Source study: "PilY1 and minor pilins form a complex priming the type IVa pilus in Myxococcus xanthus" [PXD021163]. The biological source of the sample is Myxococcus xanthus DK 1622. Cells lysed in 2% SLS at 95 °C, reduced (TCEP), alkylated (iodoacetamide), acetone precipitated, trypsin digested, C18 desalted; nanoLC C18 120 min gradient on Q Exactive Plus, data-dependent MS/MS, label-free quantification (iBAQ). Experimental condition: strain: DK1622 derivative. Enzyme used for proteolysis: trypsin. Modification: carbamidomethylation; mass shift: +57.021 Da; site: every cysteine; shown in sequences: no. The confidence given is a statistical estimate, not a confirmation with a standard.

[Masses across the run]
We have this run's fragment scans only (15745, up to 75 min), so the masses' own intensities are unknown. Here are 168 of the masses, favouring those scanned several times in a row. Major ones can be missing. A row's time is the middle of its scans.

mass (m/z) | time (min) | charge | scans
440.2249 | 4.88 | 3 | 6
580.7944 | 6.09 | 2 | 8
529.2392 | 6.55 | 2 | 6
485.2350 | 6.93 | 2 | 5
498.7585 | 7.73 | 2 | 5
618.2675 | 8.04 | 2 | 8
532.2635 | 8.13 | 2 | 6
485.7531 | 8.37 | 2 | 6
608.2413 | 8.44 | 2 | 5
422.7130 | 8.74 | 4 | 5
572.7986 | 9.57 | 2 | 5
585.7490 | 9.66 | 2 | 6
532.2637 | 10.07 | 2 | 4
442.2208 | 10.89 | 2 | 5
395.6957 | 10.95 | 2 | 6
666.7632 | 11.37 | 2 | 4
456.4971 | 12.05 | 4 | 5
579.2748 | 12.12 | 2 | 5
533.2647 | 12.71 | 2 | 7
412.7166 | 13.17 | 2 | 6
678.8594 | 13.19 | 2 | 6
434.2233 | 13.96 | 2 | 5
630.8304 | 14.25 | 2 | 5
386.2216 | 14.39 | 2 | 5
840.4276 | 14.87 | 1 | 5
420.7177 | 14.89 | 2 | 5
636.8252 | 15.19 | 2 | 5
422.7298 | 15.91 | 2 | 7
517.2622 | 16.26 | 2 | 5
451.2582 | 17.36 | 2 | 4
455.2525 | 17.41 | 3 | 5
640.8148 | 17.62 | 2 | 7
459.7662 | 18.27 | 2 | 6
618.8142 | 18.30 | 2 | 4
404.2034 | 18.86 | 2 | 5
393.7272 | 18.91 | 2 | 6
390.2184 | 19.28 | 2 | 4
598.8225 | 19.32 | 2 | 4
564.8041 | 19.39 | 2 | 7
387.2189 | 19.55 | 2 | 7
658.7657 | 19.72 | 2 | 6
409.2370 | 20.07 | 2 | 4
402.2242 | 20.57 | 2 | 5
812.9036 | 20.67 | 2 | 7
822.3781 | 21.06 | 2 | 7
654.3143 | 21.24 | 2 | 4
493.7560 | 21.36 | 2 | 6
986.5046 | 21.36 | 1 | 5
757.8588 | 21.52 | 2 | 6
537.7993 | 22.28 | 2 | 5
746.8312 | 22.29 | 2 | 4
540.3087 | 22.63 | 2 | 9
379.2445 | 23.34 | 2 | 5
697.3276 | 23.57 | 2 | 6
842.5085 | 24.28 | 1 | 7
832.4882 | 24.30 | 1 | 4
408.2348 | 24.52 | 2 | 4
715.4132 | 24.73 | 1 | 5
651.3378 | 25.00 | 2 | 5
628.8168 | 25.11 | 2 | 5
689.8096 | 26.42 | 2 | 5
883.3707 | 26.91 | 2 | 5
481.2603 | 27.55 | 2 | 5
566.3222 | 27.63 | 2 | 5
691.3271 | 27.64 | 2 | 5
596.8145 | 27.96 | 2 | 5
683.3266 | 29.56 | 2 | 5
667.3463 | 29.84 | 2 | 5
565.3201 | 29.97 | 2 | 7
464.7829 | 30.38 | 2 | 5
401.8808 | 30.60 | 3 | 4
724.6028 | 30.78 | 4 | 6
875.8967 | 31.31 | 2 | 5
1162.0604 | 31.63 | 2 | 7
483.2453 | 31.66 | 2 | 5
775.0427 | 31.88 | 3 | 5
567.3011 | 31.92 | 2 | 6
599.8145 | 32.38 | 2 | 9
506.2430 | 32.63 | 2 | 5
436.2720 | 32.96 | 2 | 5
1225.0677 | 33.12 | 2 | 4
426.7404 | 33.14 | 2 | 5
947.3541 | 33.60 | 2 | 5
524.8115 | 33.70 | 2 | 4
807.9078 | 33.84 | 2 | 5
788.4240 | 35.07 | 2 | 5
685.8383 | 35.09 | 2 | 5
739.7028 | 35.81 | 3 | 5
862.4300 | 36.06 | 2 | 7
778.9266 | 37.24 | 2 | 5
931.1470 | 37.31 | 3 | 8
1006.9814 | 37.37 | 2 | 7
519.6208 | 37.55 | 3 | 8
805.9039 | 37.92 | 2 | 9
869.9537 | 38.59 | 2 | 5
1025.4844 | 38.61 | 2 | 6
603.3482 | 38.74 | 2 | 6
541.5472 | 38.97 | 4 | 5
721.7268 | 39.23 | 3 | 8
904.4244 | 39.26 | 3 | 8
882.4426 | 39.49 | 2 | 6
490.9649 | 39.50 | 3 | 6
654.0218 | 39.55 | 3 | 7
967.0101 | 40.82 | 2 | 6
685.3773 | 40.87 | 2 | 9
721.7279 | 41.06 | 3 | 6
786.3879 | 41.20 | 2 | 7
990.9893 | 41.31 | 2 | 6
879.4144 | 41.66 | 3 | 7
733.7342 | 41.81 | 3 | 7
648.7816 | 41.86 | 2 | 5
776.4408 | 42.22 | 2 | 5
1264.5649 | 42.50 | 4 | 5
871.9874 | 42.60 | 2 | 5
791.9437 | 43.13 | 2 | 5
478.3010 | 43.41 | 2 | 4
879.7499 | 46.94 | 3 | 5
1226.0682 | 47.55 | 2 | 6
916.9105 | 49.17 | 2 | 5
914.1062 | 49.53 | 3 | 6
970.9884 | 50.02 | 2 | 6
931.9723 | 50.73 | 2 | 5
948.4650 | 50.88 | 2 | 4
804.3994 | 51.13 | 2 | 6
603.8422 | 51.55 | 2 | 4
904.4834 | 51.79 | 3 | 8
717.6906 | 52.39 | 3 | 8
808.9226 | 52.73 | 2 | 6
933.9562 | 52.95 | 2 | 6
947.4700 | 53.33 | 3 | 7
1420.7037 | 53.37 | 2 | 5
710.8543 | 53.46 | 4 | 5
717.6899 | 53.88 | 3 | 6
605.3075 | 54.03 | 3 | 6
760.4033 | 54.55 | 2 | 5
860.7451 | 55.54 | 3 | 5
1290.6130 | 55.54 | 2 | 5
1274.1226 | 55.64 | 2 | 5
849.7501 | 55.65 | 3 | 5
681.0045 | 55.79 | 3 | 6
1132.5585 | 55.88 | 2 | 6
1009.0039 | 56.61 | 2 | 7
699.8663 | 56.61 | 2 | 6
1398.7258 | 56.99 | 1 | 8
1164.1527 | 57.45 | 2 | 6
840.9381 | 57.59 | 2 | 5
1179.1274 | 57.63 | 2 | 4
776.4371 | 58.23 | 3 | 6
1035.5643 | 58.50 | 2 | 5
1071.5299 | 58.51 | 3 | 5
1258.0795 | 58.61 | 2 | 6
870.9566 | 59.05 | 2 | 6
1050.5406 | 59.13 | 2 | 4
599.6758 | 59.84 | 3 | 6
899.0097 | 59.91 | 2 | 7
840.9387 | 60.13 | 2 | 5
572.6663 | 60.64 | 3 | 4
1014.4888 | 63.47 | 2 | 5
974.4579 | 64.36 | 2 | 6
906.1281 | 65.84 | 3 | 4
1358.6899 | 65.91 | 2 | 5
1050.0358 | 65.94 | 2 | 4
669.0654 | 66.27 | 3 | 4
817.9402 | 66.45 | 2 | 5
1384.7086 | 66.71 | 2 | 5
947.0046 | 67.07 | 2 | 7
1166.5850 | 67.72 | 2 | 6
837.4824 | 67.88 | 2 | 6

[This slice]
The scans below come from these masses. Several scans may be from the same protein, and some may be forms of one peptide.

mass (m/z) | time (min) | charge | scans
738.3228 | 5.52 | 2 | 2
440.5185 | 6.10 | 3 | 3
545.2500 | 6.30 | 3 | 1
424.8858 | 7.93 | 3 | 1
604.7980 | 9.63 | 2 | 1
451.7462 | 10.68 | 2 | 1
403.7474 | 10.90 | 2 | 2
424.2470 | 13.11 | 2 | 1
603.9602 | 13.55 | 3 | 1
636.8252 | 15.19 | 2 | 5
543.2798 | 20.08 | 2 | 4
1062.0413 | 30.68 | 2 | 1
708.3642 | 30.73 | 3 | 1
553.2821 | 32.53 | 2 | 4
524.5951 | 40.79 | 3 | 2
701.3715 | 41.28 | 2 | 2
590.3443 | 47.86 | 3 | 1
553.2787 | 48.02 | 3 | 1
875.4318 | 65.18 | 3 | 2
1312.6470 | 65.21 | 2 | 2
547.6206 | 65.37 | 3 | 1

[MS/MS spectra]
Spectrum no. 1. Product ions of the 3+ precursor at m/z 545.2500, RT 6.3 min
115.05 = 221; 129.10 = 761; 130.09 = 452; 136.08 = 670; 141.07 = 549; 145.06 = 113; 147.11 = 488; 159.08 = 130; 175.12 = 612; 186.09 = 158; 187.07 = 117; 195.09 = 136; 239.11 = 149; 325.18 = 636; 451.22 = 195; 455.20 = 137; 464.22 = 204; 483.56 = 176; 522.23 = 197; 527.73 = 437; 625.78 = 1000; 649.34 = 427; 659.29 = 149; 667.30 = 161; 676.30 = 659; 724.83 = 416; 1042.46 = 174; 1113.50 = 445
Peptide call: GGAPTHADYDCRSVK
Estimated probability: 99%
What each peak is:
115.05: b2
129.10: y1-H2O
130.09: y1-NH3
136.08: immonium Y
147.11: y1
159.08: internal AD-CO
186.09: b3
187.07: internal AD
239.11: internal TH
325.18: y5++
464.22: y7++
483.56: y12+++
522.23: internal PTHAD
625.78: y10++
649.34: y5
667.30: y11-H2O++
676.30: y11++
724.83: y12++
1042.46: y8
1113.50: y9

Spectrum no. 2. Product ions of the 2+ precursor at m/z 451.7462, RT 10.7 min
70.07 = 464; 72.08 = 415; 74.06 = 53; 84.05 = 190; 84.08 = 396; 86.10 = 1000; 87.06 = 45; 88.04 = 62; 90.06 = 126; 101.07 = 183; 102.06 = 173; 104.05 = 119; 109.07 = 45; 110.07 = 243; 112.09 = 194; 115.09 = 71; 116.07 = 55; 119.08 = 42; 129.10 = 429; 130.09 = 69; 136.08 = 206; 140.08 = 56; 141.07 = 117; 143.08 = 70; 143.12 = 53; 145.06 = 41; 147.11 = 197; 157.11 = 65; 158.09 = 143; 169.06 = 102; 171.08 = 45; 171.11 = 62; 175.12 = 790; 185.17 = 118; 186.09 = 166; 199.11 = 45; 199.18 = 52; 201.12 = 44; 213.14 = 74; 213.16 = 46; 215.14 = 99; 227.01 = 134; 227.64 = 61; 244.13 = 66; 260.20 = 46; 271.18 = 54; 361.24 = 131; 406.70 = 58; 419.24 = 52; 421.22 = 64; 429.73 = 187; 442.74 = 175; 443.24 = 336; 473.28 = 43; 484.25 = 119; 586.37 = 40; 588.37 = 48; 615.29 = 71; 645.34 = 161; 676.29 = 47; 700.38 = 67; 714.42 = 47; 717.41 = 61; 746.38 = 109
Peptide call: RTPEMLR
Estimated probability: 99%
What each peak is:
70.07: immonium P
74.06: immonium T
84.05: immonium E-H2O
86.10: immonium L/I
102.06: immonium E
104.05: immonium M
112.09: immonium R-NH3
157.11: y1-H2O
158.09: y1-NH3
175.12: y1
271.18: y2-NH3
419.24: y3
442.74: precursor-H2O++
443.24: precursor-NH3++
484.25: b4
615.29: b5
645.34: y5
746.38: y6

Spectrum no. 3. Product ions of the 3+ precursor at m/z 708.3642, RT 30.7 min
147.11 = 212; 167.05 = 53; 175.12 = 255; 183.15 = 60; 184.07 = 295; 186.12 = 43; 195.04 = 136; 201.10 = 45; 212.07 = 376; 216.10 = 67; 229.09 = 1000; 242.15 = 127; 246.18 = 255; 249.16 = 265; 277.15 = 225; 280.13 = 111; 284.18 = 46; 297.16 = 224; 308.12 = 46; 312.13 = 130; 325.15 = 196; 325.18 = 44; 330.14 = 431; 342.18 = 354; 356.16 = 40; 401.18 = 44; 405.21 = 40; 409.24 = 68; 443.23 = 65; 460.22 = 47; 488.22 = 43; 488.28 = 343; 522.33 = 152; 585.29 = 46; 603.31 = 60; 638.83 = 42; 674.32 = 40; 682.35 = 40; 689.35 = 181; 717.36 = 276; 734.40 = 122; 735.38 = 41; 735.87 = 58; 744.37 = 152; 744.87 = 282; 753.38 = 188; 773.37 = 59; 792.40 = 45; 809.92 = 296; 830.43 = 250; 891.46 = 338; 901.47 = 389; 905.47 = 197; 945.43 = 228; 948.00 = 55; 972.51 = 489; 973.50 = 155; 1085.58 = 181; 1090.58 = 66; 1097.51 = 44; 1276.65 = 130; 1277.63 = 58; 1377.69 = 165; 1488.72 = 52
Peptide call: NNIYIQTGEGKGNPDLYVK
Estimated probability: 99%
What each peak is:
147.11: y1
186.12: internal GK
201.10: a2
212.07: b2-NH3
229.09: b2
242.15: internal IQ
246.18: y2
249.16: internal IY-CO
277.15: internal IY
325.15: b3-NH3
342.18: b3
405.21: internal YIQ
409.24: y3
488.22: b4-NH3
522.33: y4
638.83: y12++
689.35: y13++
734.40: y6
744.37: y14-H2O++
744.87: y14-NH3++
753.38: y14++
809.92: y15++
830.43: y7-H2O
891.46: y16++
905.47: y8
948.00: y17++
1090.58: y10
1276.65: y12
1377.69: y13
1488.72: y14-NH3

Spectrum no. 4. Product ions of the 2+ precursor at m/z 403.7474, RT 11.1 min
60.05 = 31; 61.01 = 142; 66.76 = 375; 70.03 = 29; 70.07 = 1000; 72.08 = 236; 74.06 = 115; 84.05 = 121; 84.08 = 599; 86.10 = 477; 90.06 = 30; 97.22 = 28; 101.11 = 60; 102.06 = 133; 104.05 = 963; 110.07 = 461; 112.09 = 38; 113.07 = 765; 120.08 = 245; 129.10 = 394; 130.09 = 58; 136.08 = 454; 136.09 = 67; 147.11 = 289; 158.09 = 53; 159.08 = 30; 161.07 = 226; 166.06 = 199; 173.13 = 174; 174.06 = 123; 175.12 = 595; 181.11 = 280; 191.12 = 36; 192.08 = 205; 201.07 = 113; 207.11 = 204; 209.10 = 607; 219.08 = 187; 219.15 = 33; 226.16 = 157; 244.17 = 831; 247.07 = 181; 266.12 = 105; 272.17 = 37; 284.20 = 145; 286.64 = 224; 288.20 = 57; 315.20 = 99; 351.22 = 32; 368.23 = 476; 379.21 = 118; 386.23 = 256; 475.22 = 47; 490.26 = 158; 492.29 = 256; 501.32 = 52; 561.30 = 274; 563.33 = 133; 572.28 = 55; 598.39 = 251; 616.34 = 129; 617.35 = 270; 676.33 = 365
Peptide call: AHGLLAPK
Estimated probability: 99%
What each peak is:
70.07: immonium P
84.08: immonium K-NH3
86.10: immonium L/I
101.11: immonium K
110.07: immonium H
129.10: y1-H2O
130.09: y1-NH3
147.11: y1
181.11: a2
209.10: b2
226.16: y2-H2O
244.17: y2
266.12: b3
284.20: internal GLL
315.20: y3
351.22: a4
368.23: y7++
379.21: b4
492.29: b5
563.33: b6
598.39: y6

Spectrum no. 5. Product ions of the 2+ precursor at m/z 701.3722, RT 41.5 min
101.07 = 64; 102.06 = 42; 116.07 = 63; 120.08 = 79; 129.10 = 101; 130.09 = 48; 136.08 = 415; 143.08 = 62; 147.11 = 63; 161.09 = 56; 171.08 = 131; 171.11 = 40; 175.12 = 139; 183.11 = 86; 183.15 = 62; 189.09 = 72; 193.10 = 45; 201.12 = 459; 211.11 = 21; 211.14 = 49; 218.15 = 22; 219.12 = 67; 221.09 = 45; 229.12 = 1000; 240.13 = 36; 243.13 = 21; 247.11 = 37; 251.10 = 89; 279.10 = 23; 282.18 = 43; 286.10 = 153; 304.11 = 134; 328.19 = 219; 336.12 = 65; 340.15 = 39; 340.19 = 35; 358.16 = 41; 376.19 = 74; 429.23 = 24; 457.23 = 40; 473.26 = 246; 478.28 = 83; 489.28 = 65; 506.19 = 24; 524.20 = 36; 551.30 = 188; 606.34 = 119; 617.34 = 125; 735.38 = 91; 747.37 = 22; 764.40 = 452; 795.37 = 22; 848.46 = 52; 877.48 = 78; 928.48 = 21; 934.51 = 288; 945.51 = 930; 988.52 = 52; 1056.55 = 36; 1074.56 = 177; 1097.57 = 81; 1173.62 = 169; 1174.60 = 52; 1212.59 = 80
Peptide call: VEVEPLEQGFVR
Estimated probability: 99%
What each peak is:
101.07: immonium Q
102.06: immonium E
120.08: immonium F
175.12: y1
183.15: internal PL-CO
201.12: a2
211.11: b2-H2O
211.14: internal PL
229.12: b2
243.13: internal LE
328.19: b3
340.15: internal EVE-H2O
340.19: internal EPL
358.16: internal EVE
429.23: a4
457.23: b4
473.26: y8++
478.28: y4
606.34: y5
735.38: y6
848.46: y7
928.48: y8-NH3
945.51: y8
1056.55: y9-H2O
1074.56: y9
1173.62: y10

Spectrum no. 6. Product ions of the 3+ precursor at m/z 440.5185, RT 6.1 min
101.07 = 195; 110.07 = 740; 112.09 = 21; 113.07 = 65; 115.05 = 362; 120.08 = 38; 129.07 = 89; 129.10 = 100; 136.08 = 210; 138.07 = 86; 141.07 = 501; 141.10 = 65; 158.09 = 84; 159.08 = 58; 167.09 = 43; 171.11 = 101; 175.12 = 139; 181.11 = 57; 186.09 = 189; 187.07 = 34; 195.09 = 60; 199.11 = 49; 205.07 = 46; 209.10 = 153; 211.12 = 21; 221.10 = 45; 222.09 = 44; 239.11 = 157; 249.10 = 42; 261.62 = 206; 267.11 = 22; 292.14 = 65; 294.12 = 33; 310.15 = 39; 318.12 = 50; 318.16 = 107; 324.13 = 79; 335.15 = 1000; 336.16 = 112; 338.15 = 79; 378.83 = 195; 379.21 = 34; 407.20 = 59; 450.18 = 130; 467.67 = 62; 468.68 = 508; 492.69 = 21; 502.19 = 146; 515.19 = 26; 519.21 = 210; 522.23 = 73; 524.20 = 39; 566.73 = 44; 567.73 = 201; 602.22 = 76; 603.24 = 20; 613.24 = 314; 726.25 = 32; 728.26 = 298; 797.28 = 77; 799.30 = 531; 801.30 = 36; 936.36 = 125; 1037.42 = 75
Against scan 1, this peptide measures about 314.19 Da lighter. Shared peaks include that scan's b2 and b3. Shifted by that mass, divided by the ion's charge: that scan's y5 to 335.15 (y2 here), y8 to 728.26 (y5 here), y9 to 799.30 (y6 here), y10++ to 468.68 (y7++ here), y11++ to 519.21 (y8++ here).
Peptide call: GGAPTHADYDCR
Estimated probability: 99%
What each peak is:
101.07: internal GA-CO
110.07: immonium H
112.09: immonium R-NH3
115.05: b2
129.07: internal GA
136.08: immonium Y
158.09: a3
159.08: internal AD-CO
171.11: internal PT-CO
175.12: y1
181.11: internal HA-CO
186.09: b3
187.07: internal AD
199.11: internal PT
209.10: internal HA
211.12: internal TH-CO
221.10: internal TH-H2O
239.11: internal TH
292.14: internal THA-H2O
310.15: internal THA
318.12: y2-NH3
324.13: internal HAD
335.15: y2
378.83: y9+++
407.20: internal APTH
450.18: y3
468.68: y7++
519.21: y8++
522.23: internal PTHAD
567.73: y9++
613.24: y4
728.26: y5
799.30: y6
936.36: y7
1037.42: y8

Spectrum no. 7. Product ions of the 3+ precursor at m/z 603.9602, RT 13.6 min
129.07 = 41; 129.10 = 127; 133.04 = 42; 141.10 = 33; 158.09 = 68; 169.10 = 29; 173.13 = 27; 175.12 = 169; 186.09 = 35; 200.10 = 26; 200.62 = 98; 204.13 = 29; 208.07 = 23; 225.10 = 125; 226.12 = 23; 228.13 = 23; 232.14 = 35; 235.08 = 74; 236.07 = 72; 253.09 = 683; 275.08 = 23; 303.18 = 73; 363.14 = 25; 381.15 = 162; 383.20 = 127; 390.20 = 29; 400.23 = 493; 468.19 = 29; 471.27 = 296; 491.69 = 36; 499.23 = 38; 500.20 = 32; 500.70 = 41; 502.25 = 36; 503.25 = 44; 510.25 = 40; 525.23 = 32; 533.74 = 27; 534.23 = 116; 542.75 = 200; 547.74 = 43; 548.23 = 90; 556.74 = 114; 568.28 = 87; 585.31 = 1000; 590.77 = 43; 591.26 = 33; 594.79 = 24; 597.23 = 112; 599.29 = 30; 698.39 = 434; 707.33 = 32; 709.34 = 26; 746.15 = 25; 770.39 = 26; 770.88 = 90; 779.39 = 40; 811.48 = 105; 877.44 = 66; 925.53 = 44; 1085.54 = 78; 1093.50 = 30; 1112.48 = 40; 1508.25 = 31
Peptide call: DHQSEKCNLINAPAGR
Estimated probability: 99%
What each peak is:
129.07: internal AG
133.04: immonium C(cam)
141.10: internal AP-CO
158.09: y1-NH3
169.10: internal AP
175.12: y1
186.09: internal NA
200.62: y4++
225.10: a2
226.12: internal PAG
228.13: internal NL
232.14: y2
235.08: b2-H2O
253.09: b2
275.08: internal CN
303.18: y3
363.14: b3-H2O
381.15: b3
383.20: y4-NH3
400.23: y4
468.19: b4
471.27: y5
491.69: b8-NH3++
500.20: b8++
547.74: b9-H2O++
548.23: b9-NH3++
556.74: b9++
568.28: y6-NH3
585.31: y6
597.23: b5
698.39: y7
770.39: y14-H2O++
770.88: y14-NH3++
779.39: y14++
811.48: y8
925.53: y9
1112.48: b9

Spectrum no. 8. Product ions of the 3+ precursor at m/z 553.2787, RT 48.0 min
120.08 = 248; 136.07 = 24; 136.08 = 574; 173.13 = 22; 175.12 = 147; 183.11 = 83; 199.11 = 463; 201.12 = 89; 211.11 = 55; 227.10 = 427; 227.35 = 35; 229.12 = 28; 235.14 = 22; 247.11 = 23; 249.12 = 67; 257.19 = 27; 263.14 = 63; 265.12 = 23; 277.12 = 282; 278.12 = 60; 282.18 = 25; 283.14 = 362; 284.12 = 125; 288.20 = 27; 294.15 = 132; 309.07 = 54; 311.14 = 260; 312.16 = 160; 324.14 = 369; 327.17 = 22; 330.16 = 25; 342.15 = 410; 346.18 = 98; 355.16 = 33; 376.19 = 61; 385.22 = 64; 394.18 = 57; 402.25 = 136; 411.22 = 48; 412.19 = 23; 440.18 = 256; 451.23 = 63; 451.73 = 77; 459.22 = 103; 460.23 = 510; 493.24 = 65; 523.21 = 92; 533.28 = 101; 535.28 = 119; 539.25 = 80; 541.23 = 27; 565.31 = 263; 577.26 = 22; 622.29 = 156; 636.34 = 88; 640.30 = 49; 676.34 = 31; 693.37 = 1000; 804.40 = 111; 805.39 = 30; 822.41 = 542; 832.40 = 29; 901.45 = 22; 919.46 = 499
Peptide call: YFEVTVPEGAYNLR
Estimated probability: 99%
What each peak is:
120.08: immonium F
136.08: immonium Y
173.13: internal VT-CO
175.12: y1
183.11: internal VT-H2O
199.11: internal PE-CO
201.12: internal VT
211.11: internal EV-H2O
227.10: internal PE
229.12: internal EV
249.12: internal FE-CO
277.12: internal FE
283.14: a2
284.12: internal PEG
288.20: y2
311.14: b2
312.16: internal EVT-H2O
330.16: internal EVT
376.19: internal FEV
385.22: y3-NH3
402.25: y3
412.19: a3
440.18: b3
451.23: y8-H2O++
460.23: y8++
539.25: b4
565.31: y4
622.29: b5-H2O
636.34: y5
640.30: b5
676.34: y6-NH3
693.37: y6
804.40: y7-H2O
805.39: y7-NH3
822.41: y7
901.45: y8-H2O
919.46: y8

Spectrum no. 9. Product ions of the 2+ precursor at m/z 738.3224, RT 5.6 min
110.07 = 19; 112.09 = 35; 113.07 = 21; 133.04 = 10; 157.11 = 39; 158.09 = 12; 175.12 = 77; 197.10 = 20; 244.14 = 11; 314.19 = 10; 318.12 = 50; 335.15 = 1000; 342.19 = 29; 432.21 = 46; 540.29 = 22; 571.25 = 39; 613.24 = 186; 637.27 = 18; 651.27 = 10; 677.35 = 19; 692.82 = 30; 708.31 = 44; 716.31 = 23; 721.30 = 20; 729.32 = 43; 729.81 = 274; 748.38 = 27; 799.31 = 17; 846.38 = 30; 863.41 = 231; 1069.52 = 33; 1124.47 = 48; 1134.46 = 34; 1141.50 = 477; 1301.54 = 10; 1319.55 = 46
Against scan 6, this peptide measures about 156.10 Da heavier. Shared peaks include that scan's y1, y2, y4 and y6. Moved by the same mass: that scan's b3 to 342.19 (b4 here).
Peptide call: RGGAPTHADYDCR
Estimated probability: 99%
What each peak is:
110.07: immonium H
112.09: immonium R-NH3
133.04: immonium C(cam)
157.11: y1-H2O
158.09: y1-NH3
175.12: y1
197.10: b2-NH3
314.19: a4
318.12: y2-NH3
335.15: y2
342.19: b4
432.21: b9++
540.29: b6
571.25: b11++
613.24: y4
651.27: b12++
677.35: b7
729.32: precursor-H2O++
729.81: precursor-NH3++
748.38: b8
799.31: y6
846.38: b9-NH3
863.41: b9
1124.47: b11-NH3
1134.46: y9
1141.50: b11
1301.54: b12
1319.55: y12

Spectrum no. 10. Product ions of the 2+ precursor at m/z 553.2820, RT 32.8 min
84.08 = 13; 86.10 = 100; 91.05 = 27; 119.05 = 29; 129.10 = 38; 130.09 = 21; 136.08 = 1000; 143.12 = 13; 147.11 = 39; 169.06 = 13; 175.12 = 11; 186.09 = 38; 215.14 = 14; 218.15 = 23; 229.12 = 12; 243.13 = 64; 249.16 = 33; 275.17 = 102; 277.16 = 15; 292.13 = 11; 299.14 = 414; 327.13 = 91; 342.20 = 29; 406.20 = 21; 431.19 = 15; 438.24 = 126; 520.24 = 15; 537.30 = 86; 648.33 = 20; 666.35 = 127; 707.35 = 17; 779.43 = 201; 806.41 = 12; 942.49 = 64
Peptide call: YYIEVYGAK
Estimated probability: 99%
What each peak is:
84.08: immonium K-NH3
86.10: immonium L/I
129.10: y1-H2O
130.09: y1-NH3
136.08: immonium Y
147.11: y1
215.14: internal IE-CO
218.15: y2
229.12: internal EV
243.13: internal IE
249.16: internal YI-CO
275.17: y3
277.16: internal YI
292.13: internal YGA
299.14: a2
327.13: b2
342.20: internal IEV
406.20: internal YIE
438.24: y4
537.30: y5
648.33: y6-H2O
666.35: y6
779.43: y7
942.49: y8

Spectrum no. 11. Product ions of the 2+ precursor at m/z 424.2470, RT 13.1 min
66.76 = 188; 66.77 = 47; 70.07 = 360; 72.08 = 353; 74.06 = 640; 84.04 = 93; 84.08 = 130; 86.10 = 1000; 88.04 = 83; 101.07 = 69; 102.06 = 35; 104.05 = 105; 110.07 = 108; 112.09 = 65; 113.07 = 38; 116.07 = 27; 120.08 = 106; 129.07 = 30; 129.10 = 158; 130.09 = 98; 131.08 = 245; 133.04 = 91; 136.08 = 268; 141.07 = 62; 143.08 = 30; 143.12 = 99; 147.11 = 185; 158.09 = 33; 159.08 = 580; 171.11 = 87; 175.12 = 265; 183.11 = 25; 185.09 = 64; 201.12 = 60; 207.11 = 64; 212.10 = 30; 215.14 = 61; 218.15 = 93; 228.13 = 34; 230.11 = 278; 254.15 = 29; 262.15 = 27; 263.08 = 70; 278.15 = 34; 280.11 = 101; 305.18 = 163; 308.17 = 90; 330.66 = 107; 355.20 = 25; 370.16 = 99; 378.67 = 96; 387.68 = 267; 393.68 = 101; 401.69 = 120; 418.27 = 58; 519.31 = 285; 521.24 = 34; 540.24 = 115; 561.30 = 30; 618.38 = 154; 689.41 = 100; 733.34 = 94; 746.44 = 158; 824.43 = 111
Peptide call: TGAVTLSAK
Estimated probability: 99%
What each peak is:
72.08: immonium V
74.06: a1
84.08: immonium K-NH3
86.10: immonium L/I
101.07: internal GA-CO
129.07: internal GA
129.10: y1-H2O
130.09: y1-NH3
131.08: a2
141.07: b2-H2O
143.12: internal AV-CO
147.11: y1
159.08: b2
171.11: internal AV
201.12: y2-NH3
212.10: b3-H2O
215.14: internal TL
218.15: y2
228.13: internal GAV
230.11: b3
305.18: y3
418.27: y4
519.31: y5
618.38: y6
689.41: y7
746.44: y8

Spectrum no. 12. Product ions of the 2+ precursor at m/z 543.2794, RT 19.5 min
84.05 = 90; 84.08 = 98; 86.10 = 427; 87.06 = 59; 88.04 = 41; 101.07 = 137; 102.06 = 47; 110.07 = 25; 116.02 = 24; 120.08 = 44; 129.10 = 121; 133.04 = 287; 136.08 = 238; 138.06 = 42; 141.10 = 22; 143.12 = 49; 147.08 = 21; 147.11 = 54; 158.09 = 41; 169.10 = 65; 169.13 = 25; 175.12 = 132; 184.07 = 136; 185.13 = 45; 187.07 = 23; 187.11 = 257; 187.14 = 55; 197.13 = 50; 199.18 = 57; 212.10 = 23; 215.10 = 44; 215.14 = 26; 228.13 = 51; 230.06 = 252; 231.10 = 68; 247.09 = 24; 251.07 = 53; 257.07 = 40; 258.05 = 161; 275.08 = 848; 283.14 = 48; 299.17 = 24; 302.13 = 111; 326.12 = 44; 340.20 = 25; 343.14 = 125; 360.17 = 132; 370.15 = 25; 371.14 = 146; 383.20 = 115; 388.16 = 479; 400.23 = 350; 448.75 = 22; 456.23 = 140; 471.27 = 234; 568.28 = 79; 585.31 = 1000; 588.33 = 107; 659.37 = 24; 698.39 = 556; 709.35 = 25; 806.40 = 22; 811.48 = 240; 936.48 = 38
Compared with scan 7, this peptide measures about 724.31 Da lighter. Shared peaks include that scan's y1, y4, y5, y6, y7 and y8. Moved by the same mass: that scan's b9 to 388.16 (b3 here).
Peptide call: CNLINAPAGR
Estimated probability: 99%
What each peak is:
86.10: immonium L/I
87.06: immonium N
133.04: a1
141.10: internal AP-CO
158.09: y1-NH3
169.10: internal AP
175.12: y1
228.13: internal NL
247.09: a2
257.07: b2-H2O
258.05: b2-NH3
275.08: b2
299.17: internal INA
360.17: a3
370.15: b3-H2O
371.14: b3-NH3
383.20: y4-NH3
388.16: b3
400.23: y4
471.27: y5
568.28: y6-NH3
585.31: y6
698.39: y7
811.48: y8

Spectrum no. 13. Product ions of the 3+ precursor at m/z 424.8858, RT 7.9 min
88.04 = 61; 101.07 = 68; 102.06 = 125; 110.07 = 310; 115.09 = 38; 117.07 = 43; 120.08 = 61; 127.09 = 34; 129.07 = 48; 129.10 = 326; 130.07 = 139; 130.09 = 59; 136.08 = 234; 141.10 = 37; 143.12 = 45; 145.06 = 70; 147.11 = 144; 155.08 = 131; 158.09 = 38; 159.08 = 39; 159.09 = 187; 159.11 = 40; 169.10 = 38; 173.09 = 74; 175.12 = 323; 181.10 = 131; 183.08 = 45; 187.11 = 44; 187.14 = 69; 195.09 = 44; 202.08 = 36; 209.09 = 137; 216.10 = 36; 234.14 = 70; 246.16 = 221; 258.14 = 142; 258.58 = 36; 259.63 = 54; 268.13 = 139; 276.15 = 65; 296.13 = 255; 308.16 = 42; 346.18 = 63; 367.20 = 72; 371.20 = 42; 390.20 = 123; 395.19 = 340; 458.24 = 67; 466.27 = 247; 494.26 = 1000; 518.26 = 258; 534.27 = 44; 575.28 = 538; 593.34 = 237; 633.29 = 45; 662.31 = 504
Peptide call: DTPVVVSGGANEK
Estimated probability: 99%
What each peak is:
88.04: a1
101.07: internal GA-CO
102.06: immonium E
117.07: internal SG-CO
129.07: internal GA
129.10: y1-H2O
130.09: y1-NH3
145.06: internal SG
147.11: y1
159.11: internal VS-CO
169.10: internal VS-H2O
187.11: internal VS
202.08: internal SGG
258.14: y2-H2O
259.63: y5++
276.15: y2
296.13: b3-H2O
390.20: y3
395.19: b4-H2O
494.26: b5-H2O
518.26: y5
575.28: y6
593.34: b6-H2O
662.31: y7

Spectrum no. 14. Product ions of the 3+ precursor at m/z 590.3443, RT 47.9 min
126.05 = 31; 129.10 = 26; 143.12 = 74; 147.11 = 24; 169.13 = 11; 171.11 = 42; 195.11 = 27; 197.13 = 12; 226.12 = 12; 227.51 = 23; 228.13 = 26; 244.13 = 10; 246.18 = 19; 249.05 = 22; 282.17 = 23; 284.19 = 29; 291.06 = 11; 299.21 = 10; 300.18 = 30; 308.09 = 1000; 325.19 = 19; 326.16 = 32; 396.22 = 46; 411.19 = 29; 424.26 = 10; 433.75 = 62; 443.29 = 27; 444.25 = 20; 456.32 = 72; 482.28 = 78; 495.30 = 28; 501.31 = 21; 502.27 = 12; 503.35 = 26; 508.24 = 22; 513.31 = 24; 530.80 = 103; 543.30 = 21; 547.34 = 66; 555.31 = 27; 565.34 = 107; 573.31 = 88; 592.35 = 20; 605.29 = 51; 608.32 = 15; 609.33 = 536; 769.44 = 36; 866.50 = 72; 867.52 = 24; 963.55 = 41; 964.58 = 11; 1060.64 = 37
Peptide call: AVGVSVPVPPPPTDPIVK
Estimated probability: 99%
What each peak is:
129.10: y1-H2O
143.12: a2
147.11: y1
171.11: b2
226.12: internal GVS-H2O
228.13: b3
244.13: internal GVS
246.18: y2
396.22: b5-H2O
411.19: internal PPTD
433.75: y8++
456.32: y4
482.28: y9++
495.30: b6-H2O
513.31: b6
530.80: y10++
592.35: b7-H2O
605.29: internal PPPPTD
769.44: y7
866.50: y8
963.55: y9

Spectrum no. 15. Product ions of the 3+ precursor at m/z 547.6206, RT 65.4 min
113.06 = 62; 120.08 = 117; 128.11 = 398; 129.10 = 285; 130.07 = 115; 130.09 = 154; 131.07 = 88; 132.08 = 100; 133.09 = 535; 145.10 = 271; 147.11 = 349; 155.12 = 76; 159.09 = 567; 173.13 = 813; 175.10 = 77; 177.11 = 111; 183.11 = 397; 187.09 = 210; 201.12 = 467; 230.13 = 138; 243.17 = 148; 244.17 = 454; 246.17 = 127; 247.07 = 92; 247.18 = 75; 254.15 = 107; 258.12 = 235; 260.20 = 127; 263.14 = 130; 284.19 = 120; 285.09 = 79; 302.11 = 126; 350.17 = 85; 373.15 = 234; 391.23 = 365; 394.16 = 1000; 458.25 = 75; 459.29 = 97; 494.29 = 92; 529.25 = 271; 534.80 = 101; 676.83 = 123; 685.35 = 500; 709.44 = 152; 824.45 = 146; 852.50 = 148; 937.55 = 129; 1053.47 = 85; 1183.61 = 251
Peptide call: VTAWDMLDHLAQLK
Estimated probability: 99%
What each peak is:
129.10: y1-H2O
130.09: y1-NH3
147.11: y1
159.09: immonium W
173.13: a2
183.11: b2-H2O
201.12: b2
230.13: internal AW-CO
243.17: y2-NH3
247.07: internal DM
254.15: b3-H2O
258.12: internal AW
260.20: y2
302.11: internal WD
373.15: internal AWD
459.29: y4
534.80: y9++
676.83: y11-NH3++
685.35: y11++
709.44: y6
937.55: y8
1183.61: y10

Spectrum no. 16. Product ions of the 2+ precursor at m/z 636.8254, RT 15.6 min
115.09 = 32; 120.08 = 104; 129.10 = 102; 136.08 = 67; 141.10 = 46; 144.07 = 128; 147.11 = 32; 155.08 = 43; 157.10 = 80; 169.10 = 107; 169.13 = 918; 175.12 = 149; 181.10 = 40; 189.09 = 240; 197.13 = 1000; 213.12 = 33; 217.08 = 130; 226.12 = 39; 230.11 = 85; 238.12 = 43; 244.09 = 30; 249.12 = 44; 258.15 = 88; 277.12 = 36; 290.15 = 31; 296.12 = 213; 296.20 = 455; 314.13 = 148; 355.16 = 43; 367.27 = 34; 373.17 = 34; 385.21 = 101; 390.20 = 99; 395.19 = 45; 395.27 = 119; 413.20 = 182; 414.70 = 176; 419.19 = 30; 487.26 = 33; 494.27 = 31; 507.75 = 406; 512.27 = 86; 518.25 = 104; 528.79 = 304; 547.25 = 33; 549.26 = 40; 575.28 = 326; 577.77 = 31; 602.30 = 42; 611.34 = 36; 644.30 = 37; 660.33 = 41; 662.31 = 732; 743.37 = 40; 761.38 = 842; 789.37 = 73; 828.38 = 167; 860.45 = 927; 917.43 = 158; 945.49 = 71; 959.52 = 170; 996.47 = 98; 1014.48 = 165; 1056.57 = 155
The same neutral mass as scan 13, in a different charge state, but 8 min later. Recurring here: that scan's y1, y3, y5, y6 and y7.
Peptide call: DTPVVVSGGANEK
Estimated probability: 99%
What each peak is:
129.10: y1-H2O
147.11: y1
169.13: internal PV-CO
189.09: a2
197.13: internal PV
217.08: b2
244.09: internal NE
258.15: y2-H2O
296.12: b3-H2O
296.20: internal PVV
314.13: b3
373.17: y3-NH3
385.21: a4
390.20: y3
395.19: b4-H2O
395.27: internal PVVV
413.20: b4
494.27: b5-H2O
512.27: b5
518.25: y5
528.79: y11++
575.28: y6
611.34: b6
644.30: y7-H2O
662.31: y7
743.37: y8-H2O
761.38: y8
860.45: y9
959.52: y10
1056.57: y11

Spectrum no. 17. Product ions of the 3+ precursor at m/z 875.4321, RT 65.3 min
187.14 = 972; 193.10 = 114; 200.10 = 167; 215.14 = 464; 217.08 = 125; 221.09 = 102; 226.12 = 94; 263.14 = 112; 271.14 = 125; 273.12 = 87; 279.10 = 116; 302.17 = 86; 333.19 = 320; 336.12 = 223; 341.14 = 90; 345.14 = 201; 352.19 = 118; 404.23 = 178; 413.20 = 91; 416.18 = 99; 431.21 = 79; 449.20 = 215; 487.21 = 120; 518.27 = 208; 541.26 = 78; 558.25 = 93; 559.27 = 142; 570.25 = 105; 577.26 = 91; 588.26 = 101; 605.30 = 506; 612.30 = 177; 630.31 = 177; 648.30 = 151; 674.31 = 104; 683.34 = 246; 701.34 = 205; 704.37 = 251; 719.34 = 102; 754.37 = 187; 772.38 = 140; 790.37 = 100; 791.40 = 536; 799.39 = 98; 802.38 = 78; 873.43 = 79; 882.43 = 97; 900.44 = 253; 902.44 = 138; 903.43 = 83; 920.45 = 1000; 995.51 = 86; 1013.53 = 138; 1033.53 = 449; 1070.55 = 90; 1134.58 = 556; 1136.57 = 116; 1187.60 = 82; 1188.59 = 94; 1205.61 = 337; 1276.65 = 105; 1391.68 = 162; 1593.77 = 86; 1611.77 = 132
Peptide call: TISEQAAAQLGYDAATIESVSNAWK
Estimated probability: 99%
What each peak is:
187.14: a2
193.10: internal GY-CO
200.10: internal QA
215.14: b2
217.08: internal SE
221.09: internal GY
271.14: internal QAA
273.12: internal SNA
279.10: internal YD
302.17: b3
333.19: y2
336.12: internal GYD
345.14: internal SEQ
404.23: y3
413.20: b4-H2O
416.18: internal SEQA
431.21: b4
449.20: internal LGYD
518.27: y4
541.26: b5-H2O
559.27: b5
605.30: y5
612.30: b6-H2O
630.31: b6
683.34: b7-H2O
701.34: b7
704.37: y6
754.37: b8-H2O
772.38: b8
791.40: y7
882.43: b9-H2O
900.44: b9
902.44: y8-H2O
903.43: y8-NH3
920.45: y8
995.51: b10-H2O
1013.53: b10
1033.53: y9
1070.55: b11
1134.58: y10
1187.60: y11-H2O
1188.59: y11-NH3
1205.61: y11
1276.65: y12
1391.68: y13
1611.77: y15

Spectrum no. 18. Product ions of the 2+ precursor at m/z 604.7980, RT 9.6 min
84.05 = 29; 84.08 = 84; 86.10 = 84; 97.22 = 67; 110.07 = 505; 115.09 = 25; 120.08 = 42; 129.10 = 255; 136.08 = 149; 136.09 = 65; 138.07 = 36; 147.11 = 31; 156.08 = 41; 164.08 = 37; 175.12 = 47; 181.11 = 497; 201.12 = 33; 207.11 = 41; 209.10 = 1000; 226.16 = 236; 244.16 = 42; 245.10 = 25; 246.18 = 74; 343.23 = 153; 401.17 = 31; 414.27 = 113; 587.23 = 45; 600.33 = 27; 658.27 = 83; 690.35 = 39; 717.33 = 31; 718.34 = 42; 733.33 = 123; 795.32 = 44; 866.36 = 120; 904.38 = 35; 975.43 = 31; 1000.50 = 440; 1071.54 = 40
Peptide call: HAPTSDADAPKV
Estimated probability: 99%
What each peak is:
84.08: immonium K-NH3
110.07: immonium H
181.11: a2
209.10: b2
226.16: internal PK
246.18: y2
343.23: y3
414.27: y4
587.23: internal PTSDAD
600.33: y6
795.32: b8
866.36: b9
1000.50: y10
1071.54: y11

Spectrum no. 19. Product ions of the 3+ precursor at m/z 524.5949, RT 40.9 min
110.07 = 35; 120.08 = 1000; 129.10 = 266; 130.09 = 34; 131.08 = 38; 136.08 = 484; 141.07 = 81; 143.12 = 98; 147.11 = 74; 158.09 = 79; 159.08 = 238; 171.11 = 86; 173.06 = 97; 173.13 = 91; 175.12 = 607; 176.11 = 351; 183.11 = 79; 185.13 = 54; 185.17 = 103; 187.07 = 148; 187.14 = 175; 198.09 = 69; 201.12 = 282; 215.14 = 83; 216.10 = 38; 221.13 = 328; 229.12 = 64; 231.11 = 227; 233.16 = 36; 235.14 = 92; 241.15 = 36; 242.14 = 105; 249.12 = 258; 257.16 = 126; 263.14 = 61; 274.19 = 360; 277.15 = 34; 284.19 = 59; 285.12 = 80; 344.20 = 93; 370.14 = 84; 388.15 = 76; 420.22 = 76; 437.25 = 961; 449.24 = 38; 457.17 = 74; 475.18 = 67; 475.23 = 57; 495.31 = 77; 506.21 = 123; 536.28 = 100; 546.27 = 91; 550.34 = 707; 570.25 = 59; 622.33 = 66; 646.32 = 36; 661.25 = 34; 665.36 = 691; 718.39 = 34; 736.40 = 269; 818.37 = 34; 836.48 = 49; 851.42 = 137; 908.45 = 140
Peptide call: FTLSGGTGDADLYVR
Estimated probability: 99%
What each peak is:
120.08: immonium F
131.08: internal GT-CO
136.08: immonium Y
141.07: internal GT-H2O
158.09: y1-NH3
159.08: internal GT
173.06: internal GD
173.13: internal LS-CO
175.12: y1
183.11: internal LS-H2O
187.07: internal DA
187.14: internal TL-CO
198.09: internal GGT-H2O
201.12: internal LS
215.14: internal TL
216.10: internal GGT
221.13: a2
229.12: internal DL
231.11: b2-H2O
235.14: internal YV-CO
249.12: b2
257.16: y2-NH3
263.14: internal YV
274.19: y2
277.15: internal LY
344.20: b3-H2O
420.22: y3-NH3
437.25: y3
449.24: b4
550.34: y4
646.32: b7-H2O
665.36: y5
718.39: y6-H2O
736.40: y6
818.37: b9-H2O
851.42: y7
908.45: y8

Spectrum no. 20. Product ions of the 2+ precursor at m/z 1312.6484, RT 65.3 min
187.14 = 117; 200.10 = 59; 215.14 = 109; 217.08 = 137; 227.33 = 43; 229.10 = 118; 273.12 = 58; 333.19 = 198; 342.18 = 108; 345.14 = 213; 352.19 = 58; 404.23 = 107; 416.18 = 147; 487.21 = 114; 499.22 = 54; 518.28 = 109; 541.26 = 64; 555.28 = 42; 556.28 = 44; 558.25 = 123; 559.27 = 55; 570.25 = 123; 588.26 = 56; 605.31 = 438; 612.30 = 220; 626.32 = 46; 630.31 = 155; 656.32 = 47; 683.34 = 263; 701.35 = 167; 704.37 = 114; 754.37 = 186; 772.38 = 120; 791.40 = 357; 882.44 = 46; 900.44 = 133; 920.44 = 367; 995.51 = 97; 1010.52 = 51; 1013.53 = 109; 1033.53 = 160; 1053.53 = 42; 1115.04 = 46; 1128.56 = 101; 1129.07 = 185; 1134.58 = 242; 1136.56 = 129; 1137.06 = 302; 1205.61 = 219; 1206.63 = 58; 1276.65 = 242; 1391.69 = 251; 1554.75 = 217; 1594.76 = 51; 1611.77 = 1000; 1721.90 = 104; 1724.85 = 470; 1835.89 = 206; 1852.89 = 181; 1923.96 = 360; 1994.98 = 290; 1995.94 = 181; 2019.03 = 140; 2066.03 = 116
The same neutral mass as scan 17, at another charge and at about the same time. The peaks in common include that scan's y7, y8, y9, y10, y11, y12, y13 and y15.
Peptide call: TISEQAAAQLGYDAATIESVSNAWK
Estimated probability: 99%
What each peak is:
187.14: a2
200.10: internal QA
215.14: b2
217.08: internal SE
273.12: internal SNA
333.19: y2
342.18: internal QAAA
345.14: internal SEQ
404.23: y3
416.18: internal SEQA
518.28: y4
541.26: b5-H2O
559.27: b5
605.31: y5
612.30: b6-H2O
630.31: b6
683.34: b7-H2O
701.35: b7
704.37: y6
754.37: b8-H2O
772.38: b8
791.40: y7
882.44: b9-H2O
900.44: b9
920.44: y8
995.51: b10-H2O
1013.53: b10
1033.53: y9
1053.53: b11-NH3
1134.58: y10
1205.61: y11
1276.65: y12
1391.69: y13
1554.75: y14
1594.76: y15-NH3
1611.77: y15
1724.85: y16
1835.89: y17-NH3
1852.89: y17
1923.96: y18
1994.98: y19
2066.03: y20

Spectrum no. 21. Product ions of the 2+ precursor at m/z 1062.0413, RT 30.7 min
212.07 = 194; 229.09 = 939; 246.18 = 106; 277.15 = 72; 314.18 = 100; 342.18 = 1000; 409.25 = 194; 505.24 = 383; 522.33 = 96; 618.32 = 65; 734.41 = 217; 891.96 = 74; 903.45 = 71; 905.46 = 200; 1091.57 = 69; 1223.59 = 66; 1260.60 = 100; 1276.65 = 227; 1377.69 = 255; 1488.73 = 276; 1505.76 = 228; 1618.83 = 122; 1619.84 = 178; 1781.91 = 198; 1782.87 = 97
Same neutral mass as scan 3, at another charge and at about the same time. Shared peaks include that scan's b3, y2, y3, y4, y6, y8, y12 and y13.
Peptide call: NNIYIQTGEGKGNPDLYVK
Estimated probability: 99%
What each peak is:
212.07: b2-NH3
229.09: b2
246.18: y2
277.15: internal IY
314.18: a3
342.18: b3
409.25: y3
505.24: b4
522.33: y4
618.32: b5
734.41: y6
905.46: y8
1276.65: y12
1377.69: y13
1488.73: y14-NH3
1505.76: y14
1618.83: y15
1619.84: y15 13C
1781.91: y16

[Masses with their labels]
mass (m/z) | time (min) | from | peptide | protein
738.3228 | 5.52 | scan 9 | RGGAPTHADYDCR | fibA
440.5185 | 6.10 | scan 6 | GGAPTHADYDCR | fibA
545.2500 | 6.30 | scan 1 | GGAPTHADYDCRSVK | fibA
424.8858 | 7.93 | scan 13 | DTPVVVSGGANEK | fibA
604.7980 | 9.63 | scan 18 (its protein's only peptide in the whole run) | HAPTSDADAPKV | Uncharacterized membrane protein STKORF319 (P96554) (rests on one peptide)
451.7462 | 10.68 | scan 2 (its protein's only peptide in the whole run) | RTPEMLR | lepB (rests on one peptide)
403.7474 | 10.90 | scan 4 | AHGLLAPK | sodC
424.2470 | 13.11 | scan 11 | TGAVTLSAK | dnaN
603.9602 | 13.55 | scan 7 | DHQSEKCNLINAPAGR | fibA
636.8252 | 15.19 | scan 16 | DTPVVVSGGANEK | fibA
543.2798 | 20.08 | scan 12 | CNLINAPAGR | fibA
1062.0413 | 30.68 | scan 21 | NNIYIQTGEGKGNPDLYVK | fibA
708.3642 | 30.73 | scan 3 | NNIYIQTGEGKGNPDLYVK | fibA
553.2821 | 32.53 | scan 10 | YYIEVYGAK | fibA
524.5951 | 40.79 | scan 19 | FTLSGGTGDADLYVR | fibA
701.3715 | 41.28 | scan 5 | VEVEPLEQGFVR | kup
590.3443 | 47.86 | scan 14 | AVGVSVPVPPPPTDPIVK | fibA
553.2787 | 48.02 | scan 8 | YFEVTVPEGAYNLR | fibA
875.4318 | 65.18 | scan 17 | TISEQAAAQLGYDAATIESVSNAWK | fibA
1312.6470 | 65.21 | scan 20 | TISEQAAAQLGYDAATIESVSNAWK | fibA
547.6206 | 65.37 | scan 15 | VTAWDMLDHLAQLK | Multidrug ABC transporter ATP-binding protein (A0A1P8VQ76)

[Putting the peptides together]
- Scans 1, 3, 6, 7, 8, 9, 10, 12, 13, 14, 16, 17, 19, 20 and 21: 12 peptides of Matrix-associated zinc metalloprotease FibA (fibA, Q1CZD2). These scans cover residues 490-545, 547-575 and 667-726 of its 744 residues.